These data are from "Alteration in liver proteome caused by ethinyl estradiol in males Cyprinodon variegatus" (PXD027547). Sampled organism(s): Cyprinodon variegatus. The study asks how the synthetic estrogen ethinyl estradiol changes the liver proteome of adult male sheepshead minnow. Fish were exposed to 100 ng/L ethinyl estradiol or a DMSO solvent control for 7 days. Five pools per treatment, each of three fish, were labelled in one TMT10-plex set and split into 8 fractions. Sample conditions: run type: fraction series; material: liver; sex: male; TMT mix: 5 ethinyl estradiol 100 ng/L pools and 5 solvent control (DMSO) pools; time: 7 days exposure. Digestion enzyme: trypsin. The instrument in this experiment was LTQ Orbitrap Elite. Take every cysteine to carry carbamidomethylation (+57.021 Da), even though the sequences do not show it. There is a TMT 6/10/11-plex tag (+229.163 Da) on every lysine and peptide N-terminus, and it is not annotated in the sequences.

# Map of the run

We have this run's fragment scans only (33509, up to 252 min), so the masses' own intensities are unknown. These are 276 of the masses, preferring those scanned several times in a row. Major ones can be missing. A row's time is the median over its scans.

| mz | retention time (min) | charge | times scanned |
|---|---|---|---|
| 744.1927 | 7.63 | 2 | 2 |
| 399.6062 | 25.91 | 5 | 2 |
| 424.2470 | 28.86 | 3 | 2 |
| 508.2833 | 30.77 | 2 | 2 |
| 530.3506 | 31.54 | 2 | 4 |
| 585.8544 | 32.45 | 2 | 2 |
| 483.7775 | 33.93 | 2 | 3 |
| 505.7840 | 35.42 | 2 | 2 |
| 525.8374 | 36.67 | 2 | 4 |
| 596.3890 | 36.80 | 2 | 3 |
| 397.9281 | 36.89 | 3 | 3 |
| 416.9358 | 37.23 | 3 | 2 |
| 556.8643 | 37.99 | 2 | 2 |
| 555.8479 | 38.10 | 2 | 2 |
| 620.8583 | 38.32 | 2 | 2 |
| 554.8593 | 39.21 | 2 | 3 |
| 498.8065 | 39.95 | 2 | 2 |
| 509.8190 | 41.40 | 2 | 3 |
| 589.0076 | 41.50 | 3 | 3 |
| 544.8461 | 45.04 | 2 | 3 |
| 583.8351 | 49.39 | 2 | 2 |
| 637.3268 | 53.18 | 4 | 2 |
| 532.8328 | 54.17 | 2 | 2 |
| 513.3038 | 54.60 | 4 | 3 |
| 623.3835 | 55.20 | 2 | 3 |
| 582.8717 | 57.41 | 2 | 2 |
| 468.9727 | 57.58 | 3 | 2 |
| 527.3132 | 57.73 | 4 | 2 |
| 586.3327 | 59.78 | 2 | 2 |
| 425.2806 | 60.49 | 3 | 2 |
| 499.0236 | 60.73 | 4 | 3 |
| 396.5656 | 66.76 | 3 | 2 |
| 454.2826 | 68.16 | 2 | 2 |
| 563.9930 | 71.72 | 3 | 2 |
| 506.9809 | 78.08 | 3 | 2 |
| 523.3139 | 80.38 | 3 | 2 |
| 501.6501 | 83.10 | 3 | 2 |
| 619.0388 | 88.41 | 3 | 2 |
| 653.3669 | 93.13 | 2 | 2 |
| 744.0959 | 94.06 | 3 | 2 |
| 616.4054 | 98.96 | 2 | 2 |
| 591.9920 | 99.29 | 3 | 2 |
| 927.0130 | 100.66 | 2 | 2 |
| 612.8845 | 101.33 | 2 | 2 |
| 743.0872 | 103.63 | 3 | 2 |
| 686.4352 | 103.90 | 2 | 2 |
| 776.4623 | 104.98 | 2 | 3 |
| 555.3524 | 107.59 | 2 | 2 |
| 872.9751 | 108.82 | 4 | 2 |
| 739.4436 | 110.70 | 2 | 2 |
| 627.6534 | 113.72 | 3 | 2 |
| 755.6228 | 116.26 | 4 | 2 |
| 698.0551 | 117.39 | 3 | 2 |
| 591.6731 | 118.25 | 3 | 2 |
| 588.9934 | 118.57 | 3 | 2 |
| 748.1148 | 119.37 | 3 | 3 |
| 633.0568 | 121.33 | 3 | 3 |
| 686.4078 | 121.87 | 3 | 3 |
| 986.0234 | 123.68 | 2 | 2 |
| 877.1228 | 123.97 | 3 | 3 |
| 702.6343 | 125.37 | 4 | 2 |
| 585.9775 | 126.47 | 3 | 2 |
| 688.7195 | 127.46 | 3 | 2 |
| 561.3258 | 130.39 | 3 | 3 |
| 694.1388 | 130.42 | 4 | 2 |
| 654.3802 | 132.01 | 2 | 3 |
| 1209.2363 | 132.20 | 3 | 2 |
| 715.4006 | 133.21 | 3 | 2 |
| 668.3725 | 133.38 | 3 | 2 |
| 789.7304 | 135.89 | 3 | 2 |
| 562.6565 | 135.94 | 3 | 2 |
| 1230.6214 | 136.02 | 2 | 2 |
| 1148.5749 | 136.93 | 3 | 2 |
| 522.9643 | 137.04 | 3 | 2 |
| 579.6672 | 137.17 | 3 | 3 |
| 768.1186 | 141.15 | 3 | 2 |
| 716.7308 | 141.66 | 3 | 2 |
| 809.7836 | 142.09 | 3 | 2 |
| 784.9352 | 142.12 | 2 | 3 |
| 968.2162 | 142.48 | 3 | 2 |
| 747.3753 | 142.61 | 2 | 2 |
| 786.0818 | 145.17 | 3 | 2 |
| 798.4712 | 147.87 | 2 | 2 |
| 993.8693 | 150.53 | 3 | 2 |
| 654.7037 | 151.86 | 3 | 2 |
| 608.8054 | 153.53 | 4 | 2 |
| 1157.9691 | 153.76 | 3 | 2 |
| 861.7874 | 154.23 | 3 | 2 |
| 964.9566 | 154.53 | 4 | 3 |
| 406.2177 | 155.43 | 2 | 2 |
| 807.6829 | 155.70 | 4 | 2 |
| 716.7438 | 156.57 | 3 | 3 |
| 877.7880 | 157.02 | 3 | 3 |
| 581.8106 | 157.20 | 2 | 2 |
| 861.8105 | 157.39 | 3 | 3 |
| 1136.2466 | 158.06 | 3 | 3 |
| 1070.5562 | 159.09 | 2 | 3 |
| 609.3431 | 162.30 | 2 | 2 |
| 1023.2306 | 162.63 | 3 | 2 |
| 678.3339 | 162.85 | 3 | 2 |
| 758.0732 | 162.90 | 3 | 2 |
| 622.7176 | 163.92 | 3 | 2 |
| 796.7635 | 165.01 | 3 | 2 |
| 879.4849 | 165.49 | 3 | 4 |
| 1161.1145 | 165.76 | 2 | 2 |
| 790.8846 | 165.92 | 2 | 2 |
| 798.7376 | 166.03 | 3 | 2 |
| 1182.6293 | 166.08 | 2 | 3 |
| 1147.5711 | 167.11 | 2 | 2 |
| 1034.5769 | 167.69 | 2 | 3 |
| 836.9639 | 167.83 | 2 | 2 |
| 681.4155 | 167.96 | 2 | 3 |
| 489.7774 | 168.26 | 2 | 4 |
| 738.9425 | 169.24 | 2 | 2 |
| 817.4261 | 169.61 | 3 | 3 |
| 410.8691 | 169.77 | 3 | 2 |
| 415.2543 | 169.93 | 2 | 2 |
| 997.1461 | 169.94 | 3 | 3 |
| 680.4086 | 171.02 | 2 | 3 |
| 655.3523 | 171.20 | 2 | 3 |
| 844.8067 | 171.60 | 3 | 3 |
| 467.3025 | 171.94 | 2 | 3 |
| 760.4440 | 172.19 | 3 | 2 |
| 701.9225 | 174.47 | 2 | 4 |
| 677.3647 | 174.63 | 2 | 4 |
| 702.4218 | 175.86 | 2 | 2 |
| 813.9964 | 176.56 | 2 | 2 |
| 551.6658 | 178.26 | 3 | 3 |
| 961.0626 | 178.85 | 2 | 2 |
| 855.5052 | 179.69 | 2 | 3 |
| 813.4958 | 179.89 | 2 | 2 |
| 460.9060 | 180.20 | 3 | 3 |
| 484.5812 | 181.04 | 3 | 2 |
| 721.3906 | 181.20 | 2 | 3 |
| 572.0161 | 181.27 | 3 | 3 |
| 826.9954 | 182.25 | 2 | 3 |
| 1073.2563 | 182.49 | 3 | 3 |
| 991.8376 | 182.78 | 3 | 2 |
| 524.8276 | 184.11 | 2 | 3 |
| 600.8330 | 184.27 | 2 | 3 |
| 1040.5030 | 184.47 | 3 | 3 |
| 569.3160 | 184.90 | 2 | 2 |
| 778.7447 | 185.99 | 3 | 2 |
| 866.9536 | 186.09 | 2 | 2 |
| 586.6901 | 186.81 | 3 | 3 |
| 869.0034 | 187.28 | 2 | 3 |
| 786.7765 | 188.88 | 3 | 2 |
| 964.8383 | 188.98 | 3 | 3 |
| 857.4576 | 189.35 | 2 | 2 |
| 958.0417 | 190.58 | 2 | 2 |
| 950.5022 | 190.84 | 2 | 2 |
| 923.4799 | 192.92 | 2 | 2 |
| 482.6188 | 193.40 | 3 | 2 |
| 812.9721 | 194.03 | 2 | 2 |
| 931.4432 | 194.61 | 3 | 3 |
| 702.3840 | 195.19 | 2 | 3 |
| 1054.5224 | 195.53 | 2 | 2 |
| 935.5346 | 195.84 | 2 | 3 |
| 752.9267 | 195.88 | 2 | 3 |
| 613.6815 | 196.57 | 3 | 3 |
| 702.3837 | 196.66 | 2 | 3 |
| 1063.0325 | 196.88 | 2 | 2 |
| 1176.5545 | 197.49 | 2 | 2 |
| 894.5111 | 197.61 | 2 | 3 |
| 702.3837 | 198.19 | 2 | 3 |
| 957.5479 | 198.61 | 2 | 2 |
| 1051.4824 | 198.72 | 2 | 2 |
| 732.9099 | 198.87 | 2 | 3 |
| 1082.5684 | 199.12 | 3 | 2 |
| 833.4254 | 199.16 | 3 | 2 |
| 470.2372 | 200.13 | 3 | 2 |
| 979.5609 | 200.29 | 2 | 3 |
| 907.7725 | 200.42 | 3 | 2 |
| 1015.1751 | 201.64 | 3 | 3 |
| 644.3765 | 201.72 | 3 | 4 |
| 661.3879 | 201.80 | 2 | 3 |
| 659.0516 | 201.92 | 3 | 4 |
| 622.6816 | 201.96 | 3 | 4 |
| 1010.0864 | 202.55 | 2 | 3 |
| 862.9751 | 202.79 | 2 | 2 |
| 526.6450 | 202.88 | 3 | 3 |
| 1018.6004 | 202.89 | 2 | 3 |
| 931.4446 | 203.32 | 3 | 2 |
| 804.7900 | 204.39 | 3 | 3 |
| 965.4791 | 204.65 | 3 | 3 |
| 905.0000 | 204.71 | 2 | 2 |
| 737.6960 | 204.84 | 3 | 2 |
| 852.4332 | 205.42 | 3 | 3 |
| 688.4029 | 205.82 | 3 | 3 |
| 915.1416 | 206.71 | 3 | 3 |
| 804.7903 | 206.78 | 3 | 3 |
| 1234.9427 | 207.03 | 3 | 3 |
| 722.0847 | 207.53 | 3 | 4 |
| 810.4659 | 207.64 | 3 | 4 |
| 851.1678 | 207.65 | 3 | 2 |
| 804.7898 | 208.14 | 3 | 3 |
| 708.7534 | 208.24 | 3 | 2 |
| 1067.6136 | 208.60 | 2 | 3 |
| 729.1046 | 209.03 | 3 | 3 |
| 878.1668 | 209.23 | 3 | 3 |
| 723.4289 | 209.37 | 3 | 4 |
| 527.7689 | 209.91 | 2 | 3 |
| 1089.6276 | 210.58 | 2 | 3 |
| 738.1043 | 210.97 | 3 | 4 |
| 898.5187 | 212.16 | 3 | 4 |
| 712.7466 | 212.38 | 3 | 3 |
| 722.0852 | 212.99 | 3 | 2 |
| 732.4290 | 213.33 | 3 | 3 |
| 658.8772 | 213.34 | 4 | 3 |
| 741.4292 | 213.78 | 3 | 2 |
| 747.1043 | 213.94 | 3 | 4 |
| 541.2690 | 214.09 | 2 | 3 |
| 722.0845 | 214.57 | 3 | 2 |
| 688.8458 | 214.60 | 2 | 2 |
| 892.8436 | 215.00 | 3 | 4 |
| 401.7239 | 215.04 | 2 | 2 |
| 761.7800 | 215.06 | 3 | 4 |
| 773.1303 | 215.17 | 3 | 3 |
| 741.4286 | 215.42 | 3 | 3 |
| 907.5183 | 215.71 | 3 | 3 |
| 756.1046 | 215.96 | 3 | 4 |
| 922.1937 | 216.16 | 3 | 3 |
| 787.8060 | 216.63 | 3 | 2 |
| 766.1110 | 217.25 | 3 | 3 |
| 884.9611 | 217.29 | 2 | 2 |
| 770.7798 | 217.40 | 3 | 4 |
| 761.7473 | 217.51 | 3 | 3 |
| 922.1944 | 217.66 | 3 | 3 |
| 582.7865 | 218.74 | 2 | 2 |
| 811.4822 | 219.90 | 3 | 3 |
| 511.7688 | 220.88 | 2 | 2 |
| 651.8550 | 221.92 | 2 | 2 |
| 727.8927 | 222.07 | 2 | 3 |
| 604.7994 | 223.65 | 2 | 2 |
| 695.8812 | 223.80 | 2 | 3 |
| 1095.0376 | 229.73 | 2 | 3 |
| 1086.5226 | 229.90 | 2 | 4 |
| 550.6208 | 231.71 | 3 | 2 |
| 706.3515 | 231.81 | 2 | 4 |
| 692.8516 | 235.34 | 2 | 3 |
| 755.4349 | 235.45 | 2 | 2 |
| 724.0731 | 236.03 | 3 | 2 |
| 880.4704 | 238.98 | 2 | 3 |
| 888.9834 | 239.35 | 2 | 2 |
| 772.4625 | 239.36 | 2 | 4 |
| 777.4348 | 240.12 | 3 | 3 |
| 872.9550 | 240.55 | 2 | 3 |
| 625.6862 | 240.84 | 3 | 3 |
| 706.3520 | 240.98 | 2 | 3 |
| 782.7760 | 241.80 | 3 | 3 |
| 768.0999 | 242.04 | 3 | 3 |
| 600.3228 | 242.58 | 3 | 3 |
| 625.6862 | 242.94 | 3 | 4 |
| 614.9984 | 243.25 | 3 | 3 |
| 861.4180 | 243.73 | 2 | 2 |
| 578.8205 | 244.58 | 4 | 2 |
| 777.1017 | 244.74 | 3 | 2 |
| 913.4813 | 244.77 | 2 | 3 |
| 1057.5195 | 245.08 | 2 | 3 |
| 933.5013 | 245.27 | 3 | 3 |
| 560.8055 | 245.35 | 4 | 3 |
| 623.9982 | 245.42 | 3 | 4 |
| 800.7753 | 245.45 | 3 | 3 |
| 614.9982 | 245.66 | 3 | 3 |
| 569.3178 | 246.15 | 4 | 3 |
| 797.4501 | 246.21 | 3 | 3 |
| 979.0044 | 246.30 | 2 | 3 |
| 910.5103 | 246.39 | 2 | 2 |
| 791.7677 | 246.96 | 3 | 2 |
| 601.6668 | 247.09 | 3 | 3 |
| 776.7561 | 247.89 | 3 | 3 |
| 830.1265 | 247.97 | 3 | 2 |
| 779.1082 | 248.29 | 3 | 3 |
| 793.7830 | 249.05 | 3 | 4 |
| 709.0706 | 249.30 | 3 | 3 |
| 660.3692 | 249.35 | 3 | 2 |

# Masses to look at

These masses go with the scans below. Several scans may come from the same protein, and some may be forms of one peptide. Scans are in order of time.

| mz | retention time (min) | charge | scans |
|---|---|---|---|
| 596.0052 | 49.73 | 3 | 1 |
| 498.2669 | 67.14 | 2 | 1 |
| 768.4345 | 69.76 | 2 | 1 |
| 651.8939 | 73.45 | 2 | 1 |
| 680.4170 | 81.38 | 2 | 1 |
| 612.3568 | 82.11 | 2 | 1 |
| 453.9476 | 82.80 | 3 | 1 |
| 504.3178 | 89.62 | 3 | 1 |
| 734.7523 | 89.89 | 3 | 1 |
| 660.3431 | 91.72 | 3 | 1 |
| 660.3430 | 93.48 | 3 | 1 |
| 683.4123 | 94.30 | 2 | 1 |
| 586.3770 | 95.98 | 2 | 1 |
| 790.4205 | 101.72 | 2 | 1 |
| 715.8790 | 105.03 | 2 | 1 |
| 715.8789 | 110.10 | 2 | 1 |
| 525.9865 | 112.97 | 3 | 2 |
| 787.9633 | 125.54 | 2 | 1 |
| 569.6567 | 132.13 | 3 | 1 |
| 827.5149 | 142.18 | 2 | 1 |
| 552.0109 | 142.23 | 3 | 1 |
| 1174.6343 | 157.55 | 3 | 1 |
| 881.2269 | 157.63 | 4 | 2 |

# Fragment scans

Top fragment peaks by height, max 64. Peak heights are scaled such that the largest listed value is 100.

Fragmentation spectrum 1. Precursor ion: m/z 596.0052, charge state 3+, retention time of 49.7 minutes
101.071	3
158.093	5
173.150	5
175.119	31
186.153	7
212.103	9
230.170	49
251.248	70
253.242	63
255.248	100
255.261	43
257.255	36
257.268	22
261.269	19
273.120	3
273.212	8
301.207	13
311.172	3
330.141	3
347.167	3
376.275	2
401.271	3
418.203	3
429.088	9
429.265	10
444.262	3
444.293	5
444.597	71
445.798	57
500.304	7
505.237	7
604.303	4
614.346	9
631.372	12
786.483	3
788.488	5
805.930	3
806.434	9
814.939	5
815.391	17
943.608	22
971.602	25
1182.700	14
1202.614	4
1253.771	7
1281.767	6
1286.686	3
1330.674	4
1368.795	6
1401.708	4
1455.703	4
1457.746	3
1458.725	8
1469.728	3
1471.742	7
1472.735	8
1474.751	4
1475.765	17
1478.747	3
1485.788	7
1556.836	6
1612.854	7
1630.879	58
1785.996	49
Peptide call: AQANKPNVSAGDR, probability 99%
Source protein: Alkylglycerone-phosphate synthase (A0A3Q2DNR7)
Assigned peaks:
m/z 1785.996: precursor
m/z 230.170: cleaved tag
m/z 175.119: y1
m/z 971.602: b5
m/z 943.608: a5
m/z 815.391: y8
m/z 1182.700: b7
m/z 301.207: b1
m/z 429.265: b2
m/z 614.346: b4
m/z 806.434: b12++
m/z 273.212: a1
m/z 1253.771: a8
m/z 505.237: y5
m/z 500.304: b3
m/z 1485.788: y12
m/z 1368.795: b9
m/z 1281.767: b8
m/z 158.093: y1-NH3
m/z 604.303: y6
m/z 347.167: y3
m/z 1286.686: y10
m/z 330.141: y3-NH3
m/z 418.203: y4
m/z 273.120: y2-NH3
m/z 101.071: imm. Q
m/z 401.271: a2

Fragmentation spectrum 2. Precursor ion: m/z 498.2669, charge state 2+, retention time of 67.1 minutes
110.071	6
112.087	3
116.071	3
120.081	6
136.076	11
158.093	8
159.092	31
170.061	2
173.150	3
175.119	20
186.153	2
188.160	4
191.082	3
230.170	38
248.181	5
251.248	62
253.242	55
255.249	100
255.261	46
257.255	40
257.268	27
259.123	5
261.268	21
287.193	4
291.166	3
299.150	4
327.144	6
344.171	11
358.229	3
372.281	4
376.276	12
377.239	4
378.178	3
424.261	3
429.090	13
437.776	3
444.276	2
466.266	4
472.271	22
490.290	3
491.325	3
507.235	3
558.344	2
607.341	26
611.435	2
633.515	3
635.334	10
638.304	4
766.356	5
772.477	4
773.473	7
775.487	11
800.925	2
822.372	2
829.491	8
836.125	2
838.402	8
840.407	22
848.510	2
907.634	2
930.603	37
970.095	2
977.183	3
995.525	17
Peptide call: GAGGYWR, probability 95%
Source protein: NAD-dependent protein deacylase sirtuin-5, mitochondrial (SIRT5, A0A3Q2D888)
Assigned peaks:
m/z 230.170: cleaved tag
m/z 159.092: imm. W
m/z 607.341: a5
m/z 472.271: b4
m/z 175.119: y1
m/z 995.525: precursor
m/z 136.076: imm. Y
m/z 344.171: y2-NH3
m/z 635.334: b5
m/z 158.093: y1-NH3
m/z 287.193: b1
m/z 638.304: y5
m/z 507.235: y3-NH3
m/z 358.229: b2
m/z 112.087: imm. R-NH3
m/z 444.276: a4

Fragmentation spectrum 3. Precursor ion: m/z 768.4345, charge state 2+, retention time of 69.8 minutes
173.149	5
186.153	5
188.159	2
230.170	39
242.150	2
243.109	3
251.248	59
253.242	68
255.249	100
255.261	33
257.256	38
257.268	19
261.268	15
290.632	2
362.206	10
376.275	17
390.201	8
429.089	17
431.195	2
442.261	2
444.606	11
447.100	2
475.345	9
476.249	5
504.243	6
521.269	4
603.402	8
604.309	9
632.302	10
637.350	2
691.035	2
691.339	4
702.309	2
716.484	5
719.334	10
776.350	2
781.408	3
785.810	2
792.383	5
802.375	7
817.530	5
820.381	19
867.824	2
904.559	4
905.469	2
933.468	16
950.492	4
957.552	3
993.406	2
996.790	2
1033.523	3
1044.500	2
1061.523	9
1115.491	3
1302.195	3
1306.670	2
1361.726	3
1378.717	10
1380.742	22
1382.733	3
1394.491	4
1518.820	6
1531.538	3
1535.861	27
Peptide call: CNQSTLQVK, probability 99%
Source protein: Adenylyl cyclase-associated protein (A0A3Q2D8C3)
Assigned peaks:
m/z 230.170: cleaved tag
m/z 1535.861: precursor
m/z 820.381: b5
m/z 376.275: y1
m/z 933.468: b6
m/z 632.302: b3
m/z 719.334: b4
m/z 362.206: a1
m/z 604.309: a3
m/z 475.345: y2
m/z 1061.523: b7
m/z 390.201: b1
m/z 603.402: y3
m/z 802.375: b5-H2O
m/z 504.243: b2
m/z 476.249: a2
m/z 716.484: y4
m/z 792.383: a5
m/z 817.530: y5
m/z 904.559: y6
m/z 691.339: a4
m/z 1033.523: a7
m/z 1044.500: b7-NH3
m/z 702.309: b4-NH3
m/z 905.469: a6

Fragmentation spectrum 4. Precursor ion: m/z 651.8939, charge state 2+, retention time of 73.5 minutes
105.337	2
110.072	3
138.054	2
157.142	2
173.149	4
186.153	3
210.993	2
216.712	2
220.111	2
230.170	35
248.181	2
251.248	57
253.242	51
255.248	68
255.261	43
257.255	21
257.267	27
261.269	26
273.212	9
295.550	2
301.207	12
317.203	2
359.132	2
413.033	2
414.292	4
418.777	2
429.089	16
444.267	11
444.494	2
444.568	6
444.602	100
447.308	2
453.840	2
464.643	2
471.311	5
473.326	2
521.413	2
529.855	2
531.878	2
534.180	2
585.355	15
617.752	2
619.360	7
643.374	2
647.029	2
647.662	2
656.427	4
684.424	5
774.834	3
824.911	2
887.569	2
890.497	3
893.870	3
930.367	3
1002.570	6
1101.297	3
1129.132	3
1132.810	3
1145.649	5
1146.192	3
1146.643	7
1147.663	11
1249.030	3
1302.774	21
Peptide call: ALGNVKQD, probability 40%
Source protein: CAAX prenyl protease (A0A3Q2GQ54), if the peptide is right
Assigned peaks:
m/z 230.170: cleaved tag
m/z 1302.774: precursor
m/z 585.355: b4
m/z 301.207: b1
m/z 273.212: a1
m/z 619.360: y3
m/z 1002.570: y7
m/z 684.424: b5
m/z 471.311: b3
m/z 414.292: b2
m/z 656.427: a5
m/z 643.374: precursor-NH3++

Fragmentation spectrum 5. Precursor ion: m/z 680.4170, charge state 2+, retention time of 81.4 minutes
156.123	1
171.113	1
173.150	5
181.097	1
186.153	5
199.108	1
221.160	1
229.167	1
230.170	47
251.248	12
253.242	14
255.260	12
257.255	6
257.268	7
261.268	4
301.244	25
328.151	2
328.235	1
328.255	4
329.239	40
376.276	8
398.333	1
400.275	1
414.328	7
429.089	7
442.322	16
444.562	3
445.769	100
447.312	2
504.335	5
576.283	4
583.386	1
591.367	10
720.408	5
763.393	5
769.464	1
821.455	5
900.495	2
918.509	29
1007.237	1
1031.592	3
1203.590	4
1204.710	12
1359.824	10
Peptide call: VIPTESGAK, probability 99%
Source protein: BAAT/Acyl-CoA thioester hydrolase C-terminal domain-containing protein (A0A3Q2E0I6)
Assigned peaks:
m/z 230.170: cleaved tag
m/z 329.239: b1
m/z 918.509: y7
m/z 301.244: a1
m/z 442.322: b2
m/z 591.367: y4
m/z 1359.824: precursor
m/z 376.276: y1
m/z 414.328: a2
m/z 720.408: y5
m/z 504.335: y3
m/z 821.455: y6
m/z 1031.592: y8
m/z 447.312: y2
m/z 900.495: y7-H2O
m/z 328.151: int(PTE)
m/z 769.464: b5

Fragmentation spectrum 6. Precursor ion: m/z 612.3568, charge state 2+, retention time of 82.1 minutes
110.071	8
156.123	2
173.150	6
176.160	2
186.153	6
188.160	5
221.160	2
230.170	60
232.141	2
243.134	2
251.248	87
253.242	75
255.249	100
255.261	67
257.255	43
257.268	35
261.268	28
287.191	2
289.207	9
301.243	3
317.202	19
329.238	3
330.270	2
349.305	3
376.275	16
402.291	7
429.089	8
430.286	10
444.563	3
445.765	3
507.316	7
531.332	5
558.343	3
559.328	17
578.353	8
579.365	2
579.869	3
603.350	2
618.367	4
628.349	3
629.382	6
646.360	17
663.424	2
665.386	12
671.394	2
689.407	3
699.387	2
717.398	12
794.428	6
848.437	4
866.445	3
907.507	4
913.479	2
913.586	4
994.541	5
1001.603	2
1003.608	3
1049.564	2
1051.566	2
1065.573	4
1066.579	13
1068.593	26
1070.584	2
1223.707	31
Peptide call: SLESAMK, probability 99%
Source protein: Actin-related protein 2/3 complex subunit (A0A3Q2G6Y7)
Assigned peaks:
m/z 230.170: cleaved tag
m/z 1223.707: precursor
m/z 317.202: b1
m/z 646.360: b4
m/z 559.328: b3
m/z 376.275: y1
m/z 665.386: y4
m/z 717.398: b5
m/z 430.286: b2
m/z 289.207: a1
m/z 578.353: y3
m/z 507.316: y2
m/z 402.291: a2
m/z 794.428: y5
m/z 531.332: a3
m/z 848.437: b6
m/z 907.507: y6
m/z 618.367: a4
m/z 689.407: a5
m/z 628.349: b4-H2O
m/z 603.350: precursor-H2O++
m/z 699.387: b5-H2O

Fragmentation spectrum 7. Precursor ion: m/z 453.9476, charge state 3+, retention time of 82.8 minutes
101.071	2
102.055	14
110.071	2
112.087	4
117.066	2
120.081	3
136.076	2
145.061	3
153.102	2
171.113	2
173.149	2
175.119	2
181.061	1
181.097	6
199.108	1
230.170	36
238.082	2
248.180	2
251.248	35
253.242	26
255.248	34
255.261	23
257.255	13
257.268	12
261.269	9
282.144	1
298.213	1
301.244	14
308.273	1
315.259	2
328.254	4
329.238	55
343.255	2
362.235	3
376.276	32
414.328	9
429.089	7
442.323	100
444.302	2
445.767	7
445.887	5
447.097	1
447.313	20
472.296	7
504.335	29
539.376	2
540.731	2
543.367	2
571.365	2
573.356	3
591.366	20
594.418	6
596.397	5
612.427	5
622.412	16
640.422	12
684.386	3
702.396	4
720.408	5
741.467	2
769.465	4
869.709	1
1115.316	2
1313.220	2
Same neutral mass as scan 5, in a different charge state. The peaks in common include that scan's b1, b2, b5, y1, y2, y3, y4 and y5.
Peptide call: VIPTESGAK, probability 99%
Source protein: BAAT/Acyl-CoA thioester hydrolase C-terminal domain-containing protein (A0A3Q2E0I6)
Assigned peaks:
m/z 442.323: b2
m/z 329.238: b1
m/z 230.170: cleaved tag
m/z 376.276: y1
m/z 504.335: y3
m/z 591.366: y4
m/z 447.313: y2
m/z 622.412: b4-H2O
m/z 301.244: a1
m/z 102.055: imm. E
m/z 640.422: b4
m/z 414.328: a2
m/z 181.097: int(PT-H2O)
m/z 612.427: a4
m/z 720.408: y5
m/z 702.396: y5-H2O
m/z 769.465: b5
m/z 145.061: int(SG)
m/z 573.356: y4-H2O
m/z 171.113: int(PT-CO)
m/z 741.467: a5
m/z 117.066: int(SG-CO)
m/z 539.376: b3
m/z 199.108: int(PT)

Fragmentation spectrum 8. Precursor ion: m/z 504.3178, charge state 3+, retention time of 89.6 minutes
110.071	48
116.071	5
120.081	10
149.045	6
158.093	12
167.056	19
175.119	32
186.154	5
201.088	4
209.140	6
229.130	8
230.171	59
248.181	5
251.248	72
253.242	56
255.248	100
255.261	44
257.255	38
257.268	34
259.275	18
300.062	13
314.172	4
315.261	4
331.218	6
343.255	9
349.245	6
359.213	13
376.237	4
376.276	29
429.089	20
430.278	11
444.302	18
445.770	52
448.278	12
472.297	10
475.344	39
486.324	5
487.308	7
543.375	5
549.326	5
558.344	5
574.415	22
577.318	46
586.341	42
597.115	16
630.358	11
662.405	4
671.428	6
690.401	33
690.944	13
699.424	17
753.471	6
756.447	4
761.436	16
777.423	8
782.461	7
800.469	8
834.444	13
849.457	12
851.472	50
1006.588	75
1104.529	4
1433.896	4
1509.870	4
Peptide call: EINITHVVK, probability 99%
Source protein: Ribosomal protein S6 kinase (A0A3Q2E7Z7)
Assigned peaks:
m/z 230.171: cleaved tag
m/z 110.071: imm. H
m/z 586.341: b3
m/z 475.344: y2
m/z 376.276: y1
m/z 574.415: y3
m/z 444.302: a2
m/z 699.424: b4
m/z 359.213: b1
m/z 472.297: b2
m/z 800.469: b5
m/z 782.461: b5-H2O
m/z 671.428: a4
m/z 331.218: a1
m/z 558.344: a3

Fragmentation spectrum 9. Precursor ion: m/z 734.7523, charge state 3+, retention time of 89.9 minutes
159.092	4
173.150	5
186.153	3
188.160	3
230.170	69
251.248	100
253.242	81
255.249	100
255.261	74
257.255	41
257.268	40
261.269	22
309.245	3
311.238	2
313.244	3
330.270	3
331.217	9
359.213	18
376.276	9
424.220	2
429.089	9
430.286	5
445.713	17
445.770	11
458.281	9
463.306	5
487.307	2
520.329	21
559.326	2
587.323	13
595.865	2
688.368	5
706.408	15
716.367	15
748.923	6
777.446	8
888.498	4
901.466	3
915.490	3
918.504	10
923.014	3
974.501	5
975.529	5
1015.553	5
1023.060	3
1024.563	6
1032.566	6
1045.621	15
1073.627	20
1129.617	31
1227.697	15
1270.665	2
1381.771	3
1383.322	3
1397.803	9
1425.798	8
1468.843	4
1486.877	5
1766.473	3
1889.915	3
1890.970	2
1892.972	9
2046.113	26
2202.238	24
Peptide call: EVEEKPGPTAWGSK, probability 99%
Source protein: Actin-related protein 2/3 complex subunit (A0A3Q2G6Y7)
Assigned peaks:
m/z 230.170: cleaved tag
m/z 1129.617: y9
m/z 2202.238: precursor
m/z 520.329: y3
m/z 1073.627: b5
m/z 359.213: b1
m/z 1227.697: b7
m/z 706.408: y4
m/z 716.367: b4
m/z 587.323: b3
m/z 1397.803: a9
m/z 331.217: a1
m/z 376.276: y1
m/z 458.281: b2
m/z 777.446: y5
m/z 1425.798: b9
m/z 1032.566: y8
m/z 748.923: b10++
m/z 1486.877: y10
m/z 688.368: a4
m/z 463.306: y2
m/z 430.286: a2
m/z 159.092: imm. W
m/z 424.220: int(PGPTA)
m/z 559.326: a3

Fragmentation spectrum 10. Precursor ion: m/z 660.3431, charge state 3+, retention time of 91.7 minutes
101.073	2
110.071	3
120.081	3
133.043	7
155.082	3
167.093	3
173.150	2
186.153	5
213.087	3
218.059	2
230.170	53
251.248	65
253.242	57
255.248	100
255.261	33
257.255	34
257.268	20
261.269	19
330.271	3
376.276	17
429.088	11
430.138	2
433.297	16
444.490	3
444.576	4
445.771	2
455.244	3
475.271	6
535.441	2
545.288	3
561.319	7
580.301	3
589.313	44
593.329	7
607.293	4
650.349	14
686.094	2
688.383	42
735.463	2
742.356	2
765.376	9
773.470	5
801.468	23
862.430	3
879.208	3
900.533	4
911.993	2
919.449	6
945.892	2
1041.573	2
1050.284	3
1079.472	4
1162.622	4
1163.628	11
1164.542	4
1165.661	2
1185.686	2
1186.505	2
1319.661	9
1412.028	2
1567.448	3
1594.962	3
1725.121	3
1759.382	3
Peptide call: SGTNVLVCGPN[+0.9840]GCGK, probability 99%
Source protein: ATP-binding cassette, sub-family D (ALD), member 3a (A0A3Q2CX80)
Assigned peaks:
m/z 230.170: cleaved tag
m/z 589.313: b4
m/z 688.383: b5
m/z 801.468: b6
m/z 376.276: y1
m/z 433.297: y2
m/z 650.349: y4
m/z 765.376: y5
m/z 593.329: y3
m/z 133.043: imm. C(cam)
m/z 561.319: a4
m/z 475.271: b3
m/z 919.449: y7
m/z 773.470: a6
m/z 900.533: b7
m/z 1079.472: y8
m/z 862.430: y6
m/z 430.138: int(CGPN[+0.9840])

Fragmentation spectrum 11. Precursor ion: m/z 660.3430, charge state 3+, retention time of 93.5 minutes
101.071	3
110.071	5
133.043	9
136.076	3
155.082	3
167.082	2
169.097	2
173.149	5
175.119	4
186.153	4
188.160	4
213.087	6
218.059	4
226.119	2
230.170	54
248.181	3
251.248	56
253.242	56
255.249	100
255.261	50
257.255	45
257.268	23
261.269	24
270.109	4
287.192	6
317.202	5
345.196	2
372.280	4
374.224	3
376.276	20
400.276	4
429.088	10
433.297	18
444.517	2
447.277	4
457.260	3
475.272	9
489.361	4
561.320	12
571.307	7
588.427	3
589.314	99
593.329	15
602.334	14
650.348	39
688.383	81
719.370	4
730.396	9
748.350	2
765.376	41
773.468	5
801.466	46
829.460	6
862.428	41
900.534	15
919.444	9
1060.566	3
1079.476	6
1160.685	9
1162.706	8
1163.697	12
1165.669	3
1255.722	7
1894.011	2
The same precursor as scan 10, but 2 min later. The peaks in common include that scan's y1, y2, y3, y4, y5, y6, y7 and y8.
Peptide call: SGTNVLVCGPN[+0.9840]GCGK, probability 99%
Source protein: ATP-binding cassette, sub-family D (ALD), member 3a (A0A3Q2CX80)
Assigned peaks:
m/z 589.314: b4
m/z 688.383: b5
m/z 230.170: cleaved tag
m/z 801.466: b6
m/z 862.428: y6
m/z 765.376: y5
m/z 650.348: y4
m/z 376.276: y1
m/z 433.297: y2
m/z 593.329: y3
m/z 900.534: b7
m/z 561.320: a4
m/z 133.043: imm. C(cam)
m/z 475.272: b3
m/z 919.444: y7
m/z 571.307: b4-H2O
m/z 213.087: int(PN[+0.9840])
m/z 1079.476: y8
m/z 773.468: a6
m/z 317.202: b1
m/z 270.109: int(GPN[+0.9840])
m/z 447.277: a3
m/z 218.059: int(CG)
m/z 155.082: int(GP)
m/z 457.260: b3-H2O
m/z 1060.566: b8
m/z 374.224: b2
m/z 748.350: y5-NH3

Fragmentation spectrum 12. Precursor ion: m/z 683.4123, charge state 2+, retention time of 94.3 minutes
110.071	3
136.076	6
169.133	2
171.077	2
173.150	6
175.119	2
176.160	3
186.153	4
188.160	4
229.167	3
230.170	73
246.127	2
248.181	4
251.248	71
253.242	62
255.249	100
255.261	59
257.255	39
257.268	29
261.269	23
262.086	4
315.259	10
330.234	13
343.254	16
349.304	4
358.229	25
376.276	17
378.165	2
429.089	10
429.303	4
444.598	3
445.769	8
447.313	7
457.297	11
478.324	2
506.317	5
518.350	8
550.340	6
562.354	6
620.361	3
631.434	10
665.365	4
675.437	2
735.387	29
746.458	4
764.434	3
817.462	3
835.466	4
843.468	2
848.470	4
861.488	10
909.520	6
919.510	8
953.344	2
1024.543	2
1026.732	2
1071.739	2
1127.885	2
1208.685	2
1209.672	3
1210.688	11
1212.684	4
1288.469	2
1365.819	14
Peptide call: QVYDIAAK, probability 99%
Source protein: Alkylglycerone-phosphate synthase (A0A3Q2DNR7)
Assigned peaks:
m/z 230.170: cleaved tag
m/z 735.387: b4
m/z 358.229: b1
m/z 376.276: y1
m/z 1365.819: precursor
m/z 330.234: a1
m/z 457.297: b2
m/z 631.434: y4
m/z 518.350: y3
m/z 919.510: b6
m/z 447.313: y2
m/z 909.520: y6
m/z 136.076: imm. Y
m/z 429.303: a2
m/z 848.470: b5
m/z 746.458: y5
m/z 620.361: b3

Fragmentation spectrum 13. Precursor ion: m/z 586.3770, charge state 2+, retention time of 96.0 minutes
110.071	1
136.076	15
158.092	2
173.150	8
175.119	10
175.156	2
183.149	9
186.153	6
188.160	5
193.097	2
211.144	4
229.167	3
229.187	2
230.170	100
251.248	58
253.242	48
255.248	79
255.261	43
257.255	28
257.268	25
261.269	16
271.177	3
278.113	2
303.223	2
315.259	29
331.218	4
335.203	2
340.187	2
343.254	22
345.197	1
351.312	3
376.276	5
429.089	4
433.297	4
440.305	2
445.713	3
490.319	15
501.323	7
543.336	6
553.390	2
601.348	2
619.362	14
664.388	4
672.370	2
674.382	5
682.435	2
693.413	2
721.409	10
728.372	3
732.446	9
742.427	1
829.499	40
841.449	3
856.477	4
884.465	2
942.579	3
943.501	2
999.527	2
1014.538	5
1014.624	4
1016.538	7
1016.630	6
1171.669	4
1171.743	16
Peptide call: LPLEGGK, probability 90%
Source protein: Glycerol-3-phosphate phosphatase (A0A3Q2DFU8)
Assigned peaks:
m/z 230.170: cleaved tag
m/z 829.499: y6
m/z 315.259: a1
m/z 343.254: b1
m/z 1171.743: precursor
m/z 490.319: y3
m/z 619.362: y4
m/z 732.446: y5
m/z 376.276: y1
m/z 433.297: y2
m/z 682.435: b4
m/z 440.305: b2
m/z 553.390: b3
m/z 601.348: y4-H2O
Another precursor seems to contribute: TLGYGYIR (2+, m/z 586.34): y1 175.119, b3 501.323, b4 664.388, b5 721.409, y6 728.372

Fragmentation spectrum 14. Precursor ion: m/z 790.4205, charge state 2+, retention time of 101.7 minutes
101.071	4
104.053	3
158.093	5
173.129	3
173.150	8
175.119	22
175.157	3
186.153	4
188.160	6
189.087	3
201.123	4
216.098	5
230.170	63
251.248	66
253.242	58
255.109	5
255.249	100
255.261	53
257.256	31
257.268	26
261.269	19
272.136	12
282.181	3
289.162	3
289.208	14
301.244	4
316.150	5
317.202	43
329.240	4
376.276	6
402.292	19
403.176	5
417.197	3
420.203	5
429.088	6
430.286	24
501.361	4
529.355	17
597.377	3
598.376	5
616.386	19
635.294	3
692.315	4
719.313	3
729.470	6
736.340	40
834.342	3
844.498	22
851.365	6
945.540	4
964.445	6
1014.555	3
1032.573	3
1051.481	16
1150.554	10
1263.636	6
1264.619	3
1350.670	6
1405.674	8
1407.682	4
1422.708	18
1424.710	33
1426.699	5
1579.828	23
Peptide call: SIVSLDTSQMNR, probability 99%
Source protein: Alkylglycerone-phosphate synthase (A0A3Q2DNR7)
Assigned peaks:
m/z 230.170: cleaved tag
m/z 317.202: b1
m/z 736.340: y6
m/z 430.286: b2
m/z 1579.828: precursor
m/z 175.119: y1
m/z 844.498: b6
m/z 616.386: b4
m/z 402.292: a2
m/z 529.355: b3
m/z 1051.481: y9
m/z 289.208: a1
m/z 272.136: y2-NH3
m/z 1150.554: y10
m/z 851.365: y7
m/z 964.445: y8
m/z 1263.636: y11
m/z 729.470: b5
m/z 403.176: y3-NH3
m/z 598.376: b4-H2O
m/z 158.093: y1-NH3
m/z 316.150: int(SLD)
m/z 420.203: y3
m/z 101.071: imm. Q
m/z 501.361: a3
m/z 945.540: b7
m/z 289.162: y2
m/z 635.294: y5
m/z 1032.573: b8
m/z 834.342: y7-NH3
m/z 417.197: int(SLDT)
m/z 719.313: y6-NH3
m/z 104.053: imm. M

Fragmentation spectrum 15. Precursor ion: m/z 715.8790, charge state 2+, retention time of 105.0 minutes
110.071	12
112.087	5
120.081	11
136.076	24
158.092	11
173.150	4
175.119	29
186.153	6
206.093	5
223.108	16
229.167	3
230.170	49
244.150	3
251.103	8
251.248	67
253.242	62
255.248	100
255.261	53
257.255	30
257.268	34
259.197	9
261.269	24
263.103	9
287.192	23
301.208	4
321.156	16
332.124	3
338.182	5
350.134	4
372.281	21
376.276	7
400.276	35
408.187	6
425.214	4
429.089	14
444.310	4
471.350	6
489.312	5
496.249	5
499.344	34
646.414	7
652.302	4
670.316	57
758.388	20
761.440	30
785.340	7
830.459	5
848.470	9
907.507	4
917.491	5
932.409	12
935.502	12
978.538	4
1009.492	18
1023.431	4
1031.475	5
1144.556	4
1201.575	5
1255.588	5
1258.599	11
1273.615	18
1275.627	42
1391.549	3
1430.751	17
Peptide call: GLVFN[+0.9840]SSASYR, probability 99%
Source protein: BAAT/Acyl-CoA thioester hydrolase C-terminal domain-containing protein (A0A3Q2E0I6)
Assigned peaks:
m/z 670.316: y6
m/z 230.170: cleaved tag
m/z 400.276: b2
m/z 499.344: b3
m/z 761.440: b5
m/z 175.119: y1
m/z 136.076: imm. Y
m/z 287.192: b1
m/z 372.281: a2
m/z 1430.751: precursor
m/z 321.156: y2-NH3
m/z 935.502: b7
m/z 932.409: y8
m/z 158.092: y1-NH3
m/z 120.081: imm. F
m/z 848.470: b6
m/z 259.197: a1
m/z 646.414: b4
m/z 785.340: y7
m/z 471.350: a3
m/z 408.187: y3-NH3
m/z 917.491: b7-H2O
m/z 112.087: imm. R-NH3
m/z 1031.475: y9
m/z 338.182: y2
m/z 830.459: b6-H2O
m/z 496.249: y4
m/z 652.302: y6-H2O
m/z 350.134: int(FN[+0.9840]S)
m/z 1144.556: y10
m/z 425.214: y3
m/z 907.507: a7
m/z 332.124: int(FN[+0.9840]S-H2O)

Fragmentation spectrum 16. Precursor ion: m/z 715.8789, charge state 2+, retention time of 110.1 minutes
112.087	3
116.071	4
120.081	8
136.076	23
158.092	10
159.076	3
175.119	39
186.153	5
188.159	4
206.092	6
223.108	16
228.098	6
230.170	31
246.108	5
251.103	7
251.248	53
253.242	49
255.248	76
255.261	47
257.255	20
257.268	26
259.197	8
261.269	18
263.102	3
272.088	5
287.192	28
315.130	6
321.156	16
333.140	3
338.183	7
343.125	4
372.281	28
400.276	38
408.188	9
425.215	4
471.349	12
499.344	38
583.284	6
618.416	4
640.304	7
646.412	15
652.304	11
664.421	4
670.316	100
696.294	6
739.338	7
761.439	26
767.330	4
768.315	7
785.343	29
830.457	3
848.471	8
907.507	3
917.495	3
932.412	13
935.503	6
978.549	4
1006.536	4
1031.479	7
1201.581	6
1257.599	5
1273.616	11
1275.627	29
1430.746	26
Same precursor as scan 15, but 5 min later. Recurring here: that scan's b7, y1, y2, y3, y6, y7, y8 and y9.
Peptide call: GLVFN[+0.9840]SSASYR, probability 99%
Source protein: BAAT/Acyl-CoA thioester hydrolase C-terminal domain-containing protein (A0A3Q2E0I6)
Assigned peaks:
m/z 670.316: y6
m/z 175.119: y1
m/z 400.276: b2
m/z 499.344: b3
m/z 230.170: cleaved tag
m/z 785.343: y7
m/z 287.192: b1
m/z 372.281: a2
m/z 1430.746: precursor
m/z 761.439: b5
m/z 136.076: imm. Y
m/z 321.156: y2-NH3
m/z 223.108: int(SY-CO)
m/z 646.412: b4
m/z 932.412: y8
m/z 471.349: a3
m/z 652.304: y6-H2O
m/z 158.092: y1-NH3
m/z 408.188: y3-NH3
m/z 848.471: b6
m/z 259.197: a1
m/z 120.081: imm. F
m/z 1031.479: y9
m/z 768.315: y7-NH3
m/z 338.183: y2
m/z 251.103: int(SY)
m/z 935.503: b7
m/z 228.098: int(SSA-H2O)
m/z 583.284: y5
m/z 246.108: int(SSA)
m/z 767.330: y7-H2O
m/z 618.416: a4
m/z 978.549: a8
m/z 425.215: y3
m/z 1006.536: b8
m/z 917.495: b7-H2O
m/z 112.087: imm. R-NH3
m/z 263.102: int(FN[+0.9840])
m/z 333.140: int(SSAS)
m/z 830.457: b6-H2O
m/z 159.076: int(SA)
m/z 907.507: a7

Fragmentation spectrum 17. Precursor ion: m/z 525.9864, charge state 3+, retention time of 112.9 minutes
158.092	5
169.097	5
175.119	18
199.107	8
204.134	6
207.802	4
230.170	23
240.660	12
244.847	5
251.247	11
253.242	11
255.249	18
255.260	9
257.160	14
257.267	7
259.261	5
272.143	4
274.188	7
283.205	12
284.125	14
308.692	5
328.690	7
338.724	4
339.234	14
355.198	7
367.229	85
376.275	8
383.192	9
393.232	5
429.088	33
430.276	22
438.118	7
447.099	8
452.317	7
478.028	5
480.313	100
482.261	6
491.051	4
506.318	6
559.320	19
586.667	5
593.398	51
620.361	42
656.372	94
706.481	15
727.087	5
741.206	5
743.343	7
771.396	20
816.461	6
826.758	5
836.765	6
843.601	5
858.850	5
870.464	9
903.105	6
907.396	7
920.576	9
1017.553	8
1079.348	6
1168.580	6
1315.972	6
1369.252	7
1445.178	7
Peptide call: HLLLVDPEGVVR, probability 99%
Source protein: SHC (Src homology 2 domain containing) transforming protein 2 (A0A3Q2EFH6)
Assigned peaks:
m/z 480.313: b2
m/z 656.372: y6
m/z 367.229: b1
m/z 593.398: b3
m/z 230.170: cleaved tag
m/z 430.276: y4
m/z 771.396: y7
m/z 559.320: y5
m/z 175.119: y1
m/z 706.481: b4
m/z 257.160: y2-NH3
m/z 284.125: int(PEG)
m/z 339.234: a1
m/z 240.660: b2++
m/z 870.464: y8
m/z 920.576: b6
m/z 383.192: int(PEGV)
m/z 452.317: a2
m/z 274.188: y2
m/z 328.690: y6++
m/z 482.261: int(PEGVV)
m/z 158.092: y1-NH3

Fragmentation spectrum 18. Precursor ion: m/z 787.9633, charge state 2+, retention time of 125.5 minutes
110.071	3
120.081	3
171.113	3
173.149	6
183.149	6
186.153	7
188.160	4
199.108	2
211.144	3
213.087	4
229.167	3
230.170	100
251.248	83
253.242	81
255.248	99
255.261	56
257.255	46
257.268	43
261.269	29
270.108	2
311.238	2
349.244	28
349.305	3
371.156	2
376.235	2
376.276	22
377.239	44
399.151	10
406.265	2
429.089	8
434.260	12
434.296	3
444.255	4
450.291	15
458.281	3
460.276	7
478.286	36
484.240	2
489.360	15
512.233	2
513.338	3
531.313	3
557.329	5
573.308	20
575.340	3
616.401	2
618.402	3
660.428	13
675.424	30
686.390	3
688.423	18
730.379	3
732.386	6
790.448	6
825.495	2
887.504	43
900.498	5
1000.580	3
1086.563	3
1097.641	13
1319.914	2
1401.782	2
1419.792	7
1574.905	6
Peptide call: FTPLPDGELK, probability 99%
Source protein: CAAX prenyl protease (A0A3Q2GQ54)
Assigned peaks:
m/z 230.170: cleaved tag
m/z 377.239: b1
m/z 887.504: y6
m/z 478.286: b2
m/z 675.424: y4
m/z 349.244: a1
m/z 376.276: y1
m/z 688.423: b4
m/z 450.291: a2
m/z 489.360: y2
m/z 1097.641: y8
m/z 660.428: a4
m/z 399.151: int(PDGE)
m/z 460.276: b2-H2O
m/z 790.448: y5
m/z 557.329: b3-H2O
m/z 900.498: b6
m/z 444.255: y6++
m/z 120.081: imm. F
m/z 1000.580: y7
m/z 575.340: b3
m/z 1086.563: b8
m/z 618.402: y3
m/z 512.233: int(PDGEL)
m/z 270.108: int(PDG)

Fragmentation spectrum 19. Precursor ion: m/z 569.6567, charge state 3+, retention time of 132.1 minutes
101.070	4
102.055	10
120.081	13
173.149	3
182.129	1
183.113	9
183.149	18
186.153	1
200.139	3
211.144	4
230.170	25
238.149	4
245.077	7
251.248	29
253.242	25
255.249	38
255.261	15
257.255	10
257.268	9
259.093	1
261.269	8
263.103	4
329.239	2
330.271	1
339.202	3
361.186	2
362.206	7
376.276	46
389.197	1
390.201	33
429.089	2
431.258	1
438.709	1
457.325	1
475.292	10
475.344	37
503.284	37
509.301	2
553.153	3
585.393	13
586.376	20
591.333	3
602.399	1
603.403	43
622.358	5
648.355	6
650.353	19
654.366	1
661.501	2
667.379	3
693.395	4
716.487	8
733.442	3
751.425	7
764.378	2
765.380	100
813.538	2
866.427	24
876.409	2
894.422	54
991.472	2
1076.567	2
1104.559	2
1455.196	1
Peptide call: CLFDEPIQVK, probability 99%
Source protein: BAAT/Acyl-CoA thioester hydrolase C-terminal domain-containing protein (A0A3Q2E0I6)
Assigned peaks:
m/z 765.380: b4
m/z 894.422: b5
m/z 376.276: y1
m/z 603.403: y3
m/z 503.284: b2
m/z 475.344: y2
m/z 390.201: b1
m/z 230.170: cleaved tag
m/z 866.427: a5
m/z 586.376: y3-NH3
m/z 650.353: b3
m/z 183.149: int(PI-CO)
m/z 120.081: imm. F
m/z 585.393: y3-H2O
m/z 475.292: a2
m/z 102.055: imm. E
m/z 716.487: y4
m/z 362.206: a1
m/z 245.077: int(DE)
m/z 622.358: a3
m/z 101.070: imm. Q
m/z 211.144: int(PI)
m/z 263.103: int(FD)
m/z 339.202: int(PIQ)
m/z 813.538: y5
m/z 991.472: b6
m/z 1104.559: b7
m/z 876.409: b5-H2O
m/z 1076.567: a7

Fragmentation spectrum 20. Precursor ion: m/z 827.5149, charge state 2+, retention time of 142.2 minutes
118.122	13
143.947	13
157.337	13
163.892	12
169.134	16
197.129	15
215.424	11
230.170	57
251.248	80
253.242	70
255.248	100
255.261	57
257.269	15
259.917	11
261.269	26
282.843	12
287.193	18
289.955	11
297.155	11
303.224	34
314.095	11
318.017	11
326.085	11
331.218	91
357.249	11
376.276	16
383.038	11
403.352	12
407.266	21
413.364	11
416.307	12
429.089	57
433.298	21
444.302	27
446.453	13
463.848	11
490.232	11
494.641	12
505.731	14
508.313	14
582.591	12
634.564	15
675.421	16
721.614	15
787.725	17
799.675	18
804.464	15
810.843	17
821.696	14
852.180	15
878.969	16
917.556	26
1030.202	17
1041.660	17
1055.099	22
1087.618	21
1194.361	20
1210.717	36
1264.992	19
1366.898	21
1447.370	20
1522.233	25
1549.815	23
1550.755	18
Peptide call: TLPPVLELEGK, probability 99%
Source protein: Adenylyl cyclase-associated protein (A0A3Q2D8C3)
Assigned peaks:
m/z 331.218: b1
m/z 230.170: cleaved tag
m/z 1210.717: y9
m/z 303.224: a1
m/z 444.302: b2
m/z 917.556: y6
m/z 433.298: y2
m/z 407.266: int(LPPV)
m/z 376.276: y1
m/z 675.421: y4
m/z 804.464: y5
m/z 416.307: a2

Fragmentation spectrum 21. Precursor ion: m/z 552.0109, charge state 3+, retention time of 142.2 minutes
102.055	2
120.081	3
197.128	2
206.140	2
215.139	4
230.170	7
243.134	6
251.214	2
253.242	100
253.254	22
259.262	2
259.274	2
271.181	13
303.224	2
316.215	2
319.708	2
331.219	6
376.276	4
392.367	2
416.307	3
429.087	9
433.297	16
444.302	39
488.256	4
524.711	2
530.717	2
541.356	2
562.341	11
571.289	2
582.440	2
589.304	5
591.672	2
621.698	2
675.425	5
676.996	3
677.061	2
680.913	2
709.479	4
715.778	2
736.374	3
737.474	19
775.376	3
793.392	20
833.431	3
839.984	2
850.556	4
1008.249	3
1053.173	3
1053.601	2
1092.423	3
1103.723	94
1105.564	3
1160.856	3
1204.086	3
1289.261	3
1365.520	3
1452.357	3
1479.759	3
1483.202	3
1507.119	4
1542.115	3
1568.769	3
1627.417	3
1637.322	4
Same neutral mass as scan 20, in a different charge state and at about the same time. The peaks in common include scan 20's b1, b2, y1, y2 and y4.
Peptide call: TLPPVLELEGK, probability 99%
Source protein: Adenylyl cyclase-associated protein (A0A3Q2D8C3)
Assigned peaks:
m/z 444.302: b2
m/z 737.474: b5
m/z 433.297: y2
m/z 562.341: y3
m/z 230.170: cleaved tag
m/z 331.219: b1
m/z 675.425: y4
m/z 709.479: a5
m/z 850.556: b6
m/z 376.276: y1
m/z 416.307: a2
m/z 303.224: a1
m/z 102.055: imm. E
m/z 541.356: b3

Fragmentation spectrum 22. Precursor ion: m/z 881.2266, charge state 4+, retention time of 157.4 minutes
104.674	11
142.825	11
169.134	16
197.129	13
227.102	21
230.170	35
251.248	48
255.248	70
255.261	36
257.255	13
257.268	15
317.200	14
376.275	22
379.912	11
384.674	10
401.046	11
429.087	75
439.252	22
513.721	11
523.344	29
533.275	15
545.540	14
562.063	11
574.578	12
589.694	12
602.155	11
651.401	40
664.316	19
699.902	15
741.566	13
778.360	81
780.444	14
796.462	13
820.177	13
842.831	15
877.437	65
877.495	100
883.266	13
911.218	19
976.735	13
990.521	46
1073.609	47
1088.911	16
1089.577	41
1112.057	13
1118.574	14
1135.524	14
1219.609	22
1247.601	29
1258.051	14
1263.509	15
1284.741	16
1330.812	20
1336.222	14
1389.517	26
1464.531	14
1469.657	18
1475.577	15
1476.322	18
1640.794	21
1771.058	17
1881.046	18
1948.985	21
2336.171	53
Peptide call: SSEMNVLVPNKDGEFTEIPVPEQFK, probability 99%
Source protein: Adenylyl cyclase-associated protein (A0A3Q2D8C3)
Assigned peaks:
m/z 877.495: y5
m/z 778.360: b5
m/z 877.437: b6
m/z 2336.171: b17
m/z 1073.609: y7
m/z 990.521: b7
m/z 1089.577: b8
m/z 651.401: y3
m/z 230.170: cleaved tag
m/z 523.344: y2
m/z 376.275: y1
m/z 439.252: y5++
m/z 227.102: int(PE)
m/z 664.316: b4
m/z 169.134: int(VP-CO)
m/z 533.275: b3
m/z 699.902: y10-H2O++
m/z 780.444: y4
m/z 317.200: b1
m/z 197.129: int(VP)

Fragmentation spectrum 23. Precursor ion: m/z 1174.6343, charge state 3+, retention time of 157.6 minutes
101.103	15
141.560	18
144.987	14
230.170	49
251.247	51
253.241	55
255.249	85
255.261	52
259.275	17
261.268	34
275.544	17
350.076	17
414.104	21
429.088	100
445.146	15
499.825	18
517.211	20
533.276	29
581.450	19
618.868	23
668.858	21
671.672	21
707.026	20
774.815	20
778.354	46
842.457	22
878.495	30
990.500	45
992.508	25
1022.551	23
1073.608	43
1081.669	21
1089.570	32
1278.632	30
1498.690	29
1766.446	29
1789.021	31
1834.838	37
The same neutral mass as scan 22, in a different charge state and at about the same time. Recurring here: that scan's b3, b5, b7, b8 and y7.
Peptide call: SSEMNVLVPNKDGEFTEIPVPEQFK, probability 60%
Source protein: Adenylyl cyclase-associated protein (A0A3Q2D8C3), if the peptide is right
Assigned peaks:
m/z 230.170: cleaved tag
m/z 778.354: b5
m/z 990.500: b7
m/z 1073.608: y7
m/z 1089.570: b8
m/z 533.276: b3

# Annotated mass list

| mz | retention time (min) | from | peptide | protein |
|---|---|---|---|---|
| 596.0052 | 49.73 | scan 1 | AQANKPNVSAGDR | Alkylglycerone-phosphate synthase (A0A3Q2DNR7) |
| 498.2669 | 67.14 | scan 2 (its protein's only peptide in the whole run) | GAGGYWR | SIRT5 (rests on one peptide) |
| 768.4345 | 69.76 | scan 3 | CNQSTLQVK | Adenylyl cyclase-associated protein (A0A3Q2D8C3) |
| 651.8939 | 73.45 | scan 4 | ALGNVKQD (only a guess) | CAAX prenyl protease (A0A3Q2GQ54), if the peptide is right |
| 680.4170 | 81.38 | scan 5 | VIPTESGAK | BAAT/Acyl-CoA thioester hydrolase C-terminal domain-containing protein (A0A3Q2E0I6) |
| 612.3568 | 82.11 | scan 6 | SLESAMK | Actin-related protein 2/3 complex subunit (A0A3Q2G6Y7) |
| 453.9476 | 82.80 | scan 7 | VIPTESGAK | BAAT/Acyl-CoA thioester hydrolase C-terminal domain-containing protein (A0A3Q2E0I6) |
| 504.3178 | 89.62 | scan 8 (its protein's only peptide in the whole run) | EINITHVVK | Ribosomal protein S6 kinase (A0A3Q2E7Z7) (rests on one peptide) |
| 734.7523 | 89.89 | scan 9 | EVEEKPGPTAWGSK | Actin-related protein 2/3 complex subunit (A0A3Q2G6Y7) |
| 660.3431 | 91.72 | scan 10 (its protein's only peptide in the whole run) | SGTNVLVCGPN[+0.9840]GCGK | ATP-binding cassette, sub-family D (ALD), member 3a (A0A3Q2CX80) (rests on one peptide) |
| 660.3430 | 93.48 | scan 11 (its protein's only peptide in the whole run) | SGTNVLVCGPN[+0.9840]GCGK | ATP-binding cassette, sub-family D (ALD), member 3a (A0A3Q2CX80) (rests on one peptide) |
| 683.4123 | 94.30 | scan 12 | QVYDIAAK | Alkylglycerone-phosphate synthase (A0A3Q2DNR7) |
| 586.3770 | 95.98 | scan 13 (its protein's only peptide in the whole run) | LPLEGGK | Glycerol-3-phosphate phosphatase (A0A3Q2DFU8) (rests on one peptide) |
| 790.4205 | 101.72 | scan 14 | SIVSLDTSQMNR | Alkylglycerone-phosphate synthase (A0A3Q2DNR7) |
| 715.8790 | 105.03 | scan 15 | GLVFN[+0.9840]SSASYR | BAAT/Acyl-CoA thioester hydrolase C-terminal domain-containing protein (A0A3Q2E0I6) |
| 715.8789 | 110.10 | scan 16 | GLVFN[+0.9840]SSASYR | BAAT/Acyl-CoA thioester hydrolase C-terminal domain-containing protein (A0A3Q2E0I6) |
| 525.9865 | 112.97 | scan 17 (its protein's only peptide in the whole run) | HLLLVDPEGVVR | SHC (Src homology 2 domain containing) transforming protein 2 (A0A3Q2EFH6) (rests on one peptide) |
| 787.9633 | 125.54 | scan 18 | FTPLPDGELK | CAAX prenyl protease (A0A3Q2GQ54) |
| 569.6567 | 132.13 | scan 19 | CLFDEPIQVK | BAAT/Acyl-CoA thioester hydrolase C-terminal domain-containing protein (A0A3Q2E0I6) |
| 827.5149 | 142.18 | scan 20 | TLPPVLELEGK | Adenylyl cyclase-associated protein (A0A3Q2D8C3) |
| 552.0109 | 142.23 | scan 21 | TLPPVLELEGK | Adenylyl cyclase-associated protein (A0A3Q2D8C3) |
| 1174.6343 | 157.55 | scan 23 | SSEMNVLVPNKDGEFTEIPVPEQFK (uncertain) | Adenylyl cyclase-associated protein (A0A3Q2D8C3), if the peptide is right |
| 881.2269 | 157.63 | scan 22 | SSEMNVLVPNKDGEFTEIPVPEQFK | Adenylyl cyclase-associated protein (A0A3Q2D8C3) |

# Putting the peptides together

- Scans 1, 12 and 14: 3 peptides of Alkylglycerone-phosphate synthase (A0A3Q2DNR7). These scans cover residues 41-53, 230-241 and 459-466 of its 634 residues.
- Scans 3, 20, 21 and 22: 3 peptides of Adenylyl cyclase-associated protein (A0A3Q2D8C3). These scans cover residues 318-328, 357-365 and 435-459 of its 476 residues. Scan 23 may belong here too.
- Scans 5, 7, 15, 16 and 19: 3 peptides of BAAT/Acyl-CoA thioester hydrolase C-terminal domain-containing protein (A0A3Q2E0I6). These scans cover residues 13-22, 43-53 and 168-176 of its 256 residues.
- Scans 6 and 9: 2 peptides of Actin-related protein 2/3 complex subunit (A0A3Q2G6Y7). These scans cover residues 175-188 and 367-373 of its 378 residues.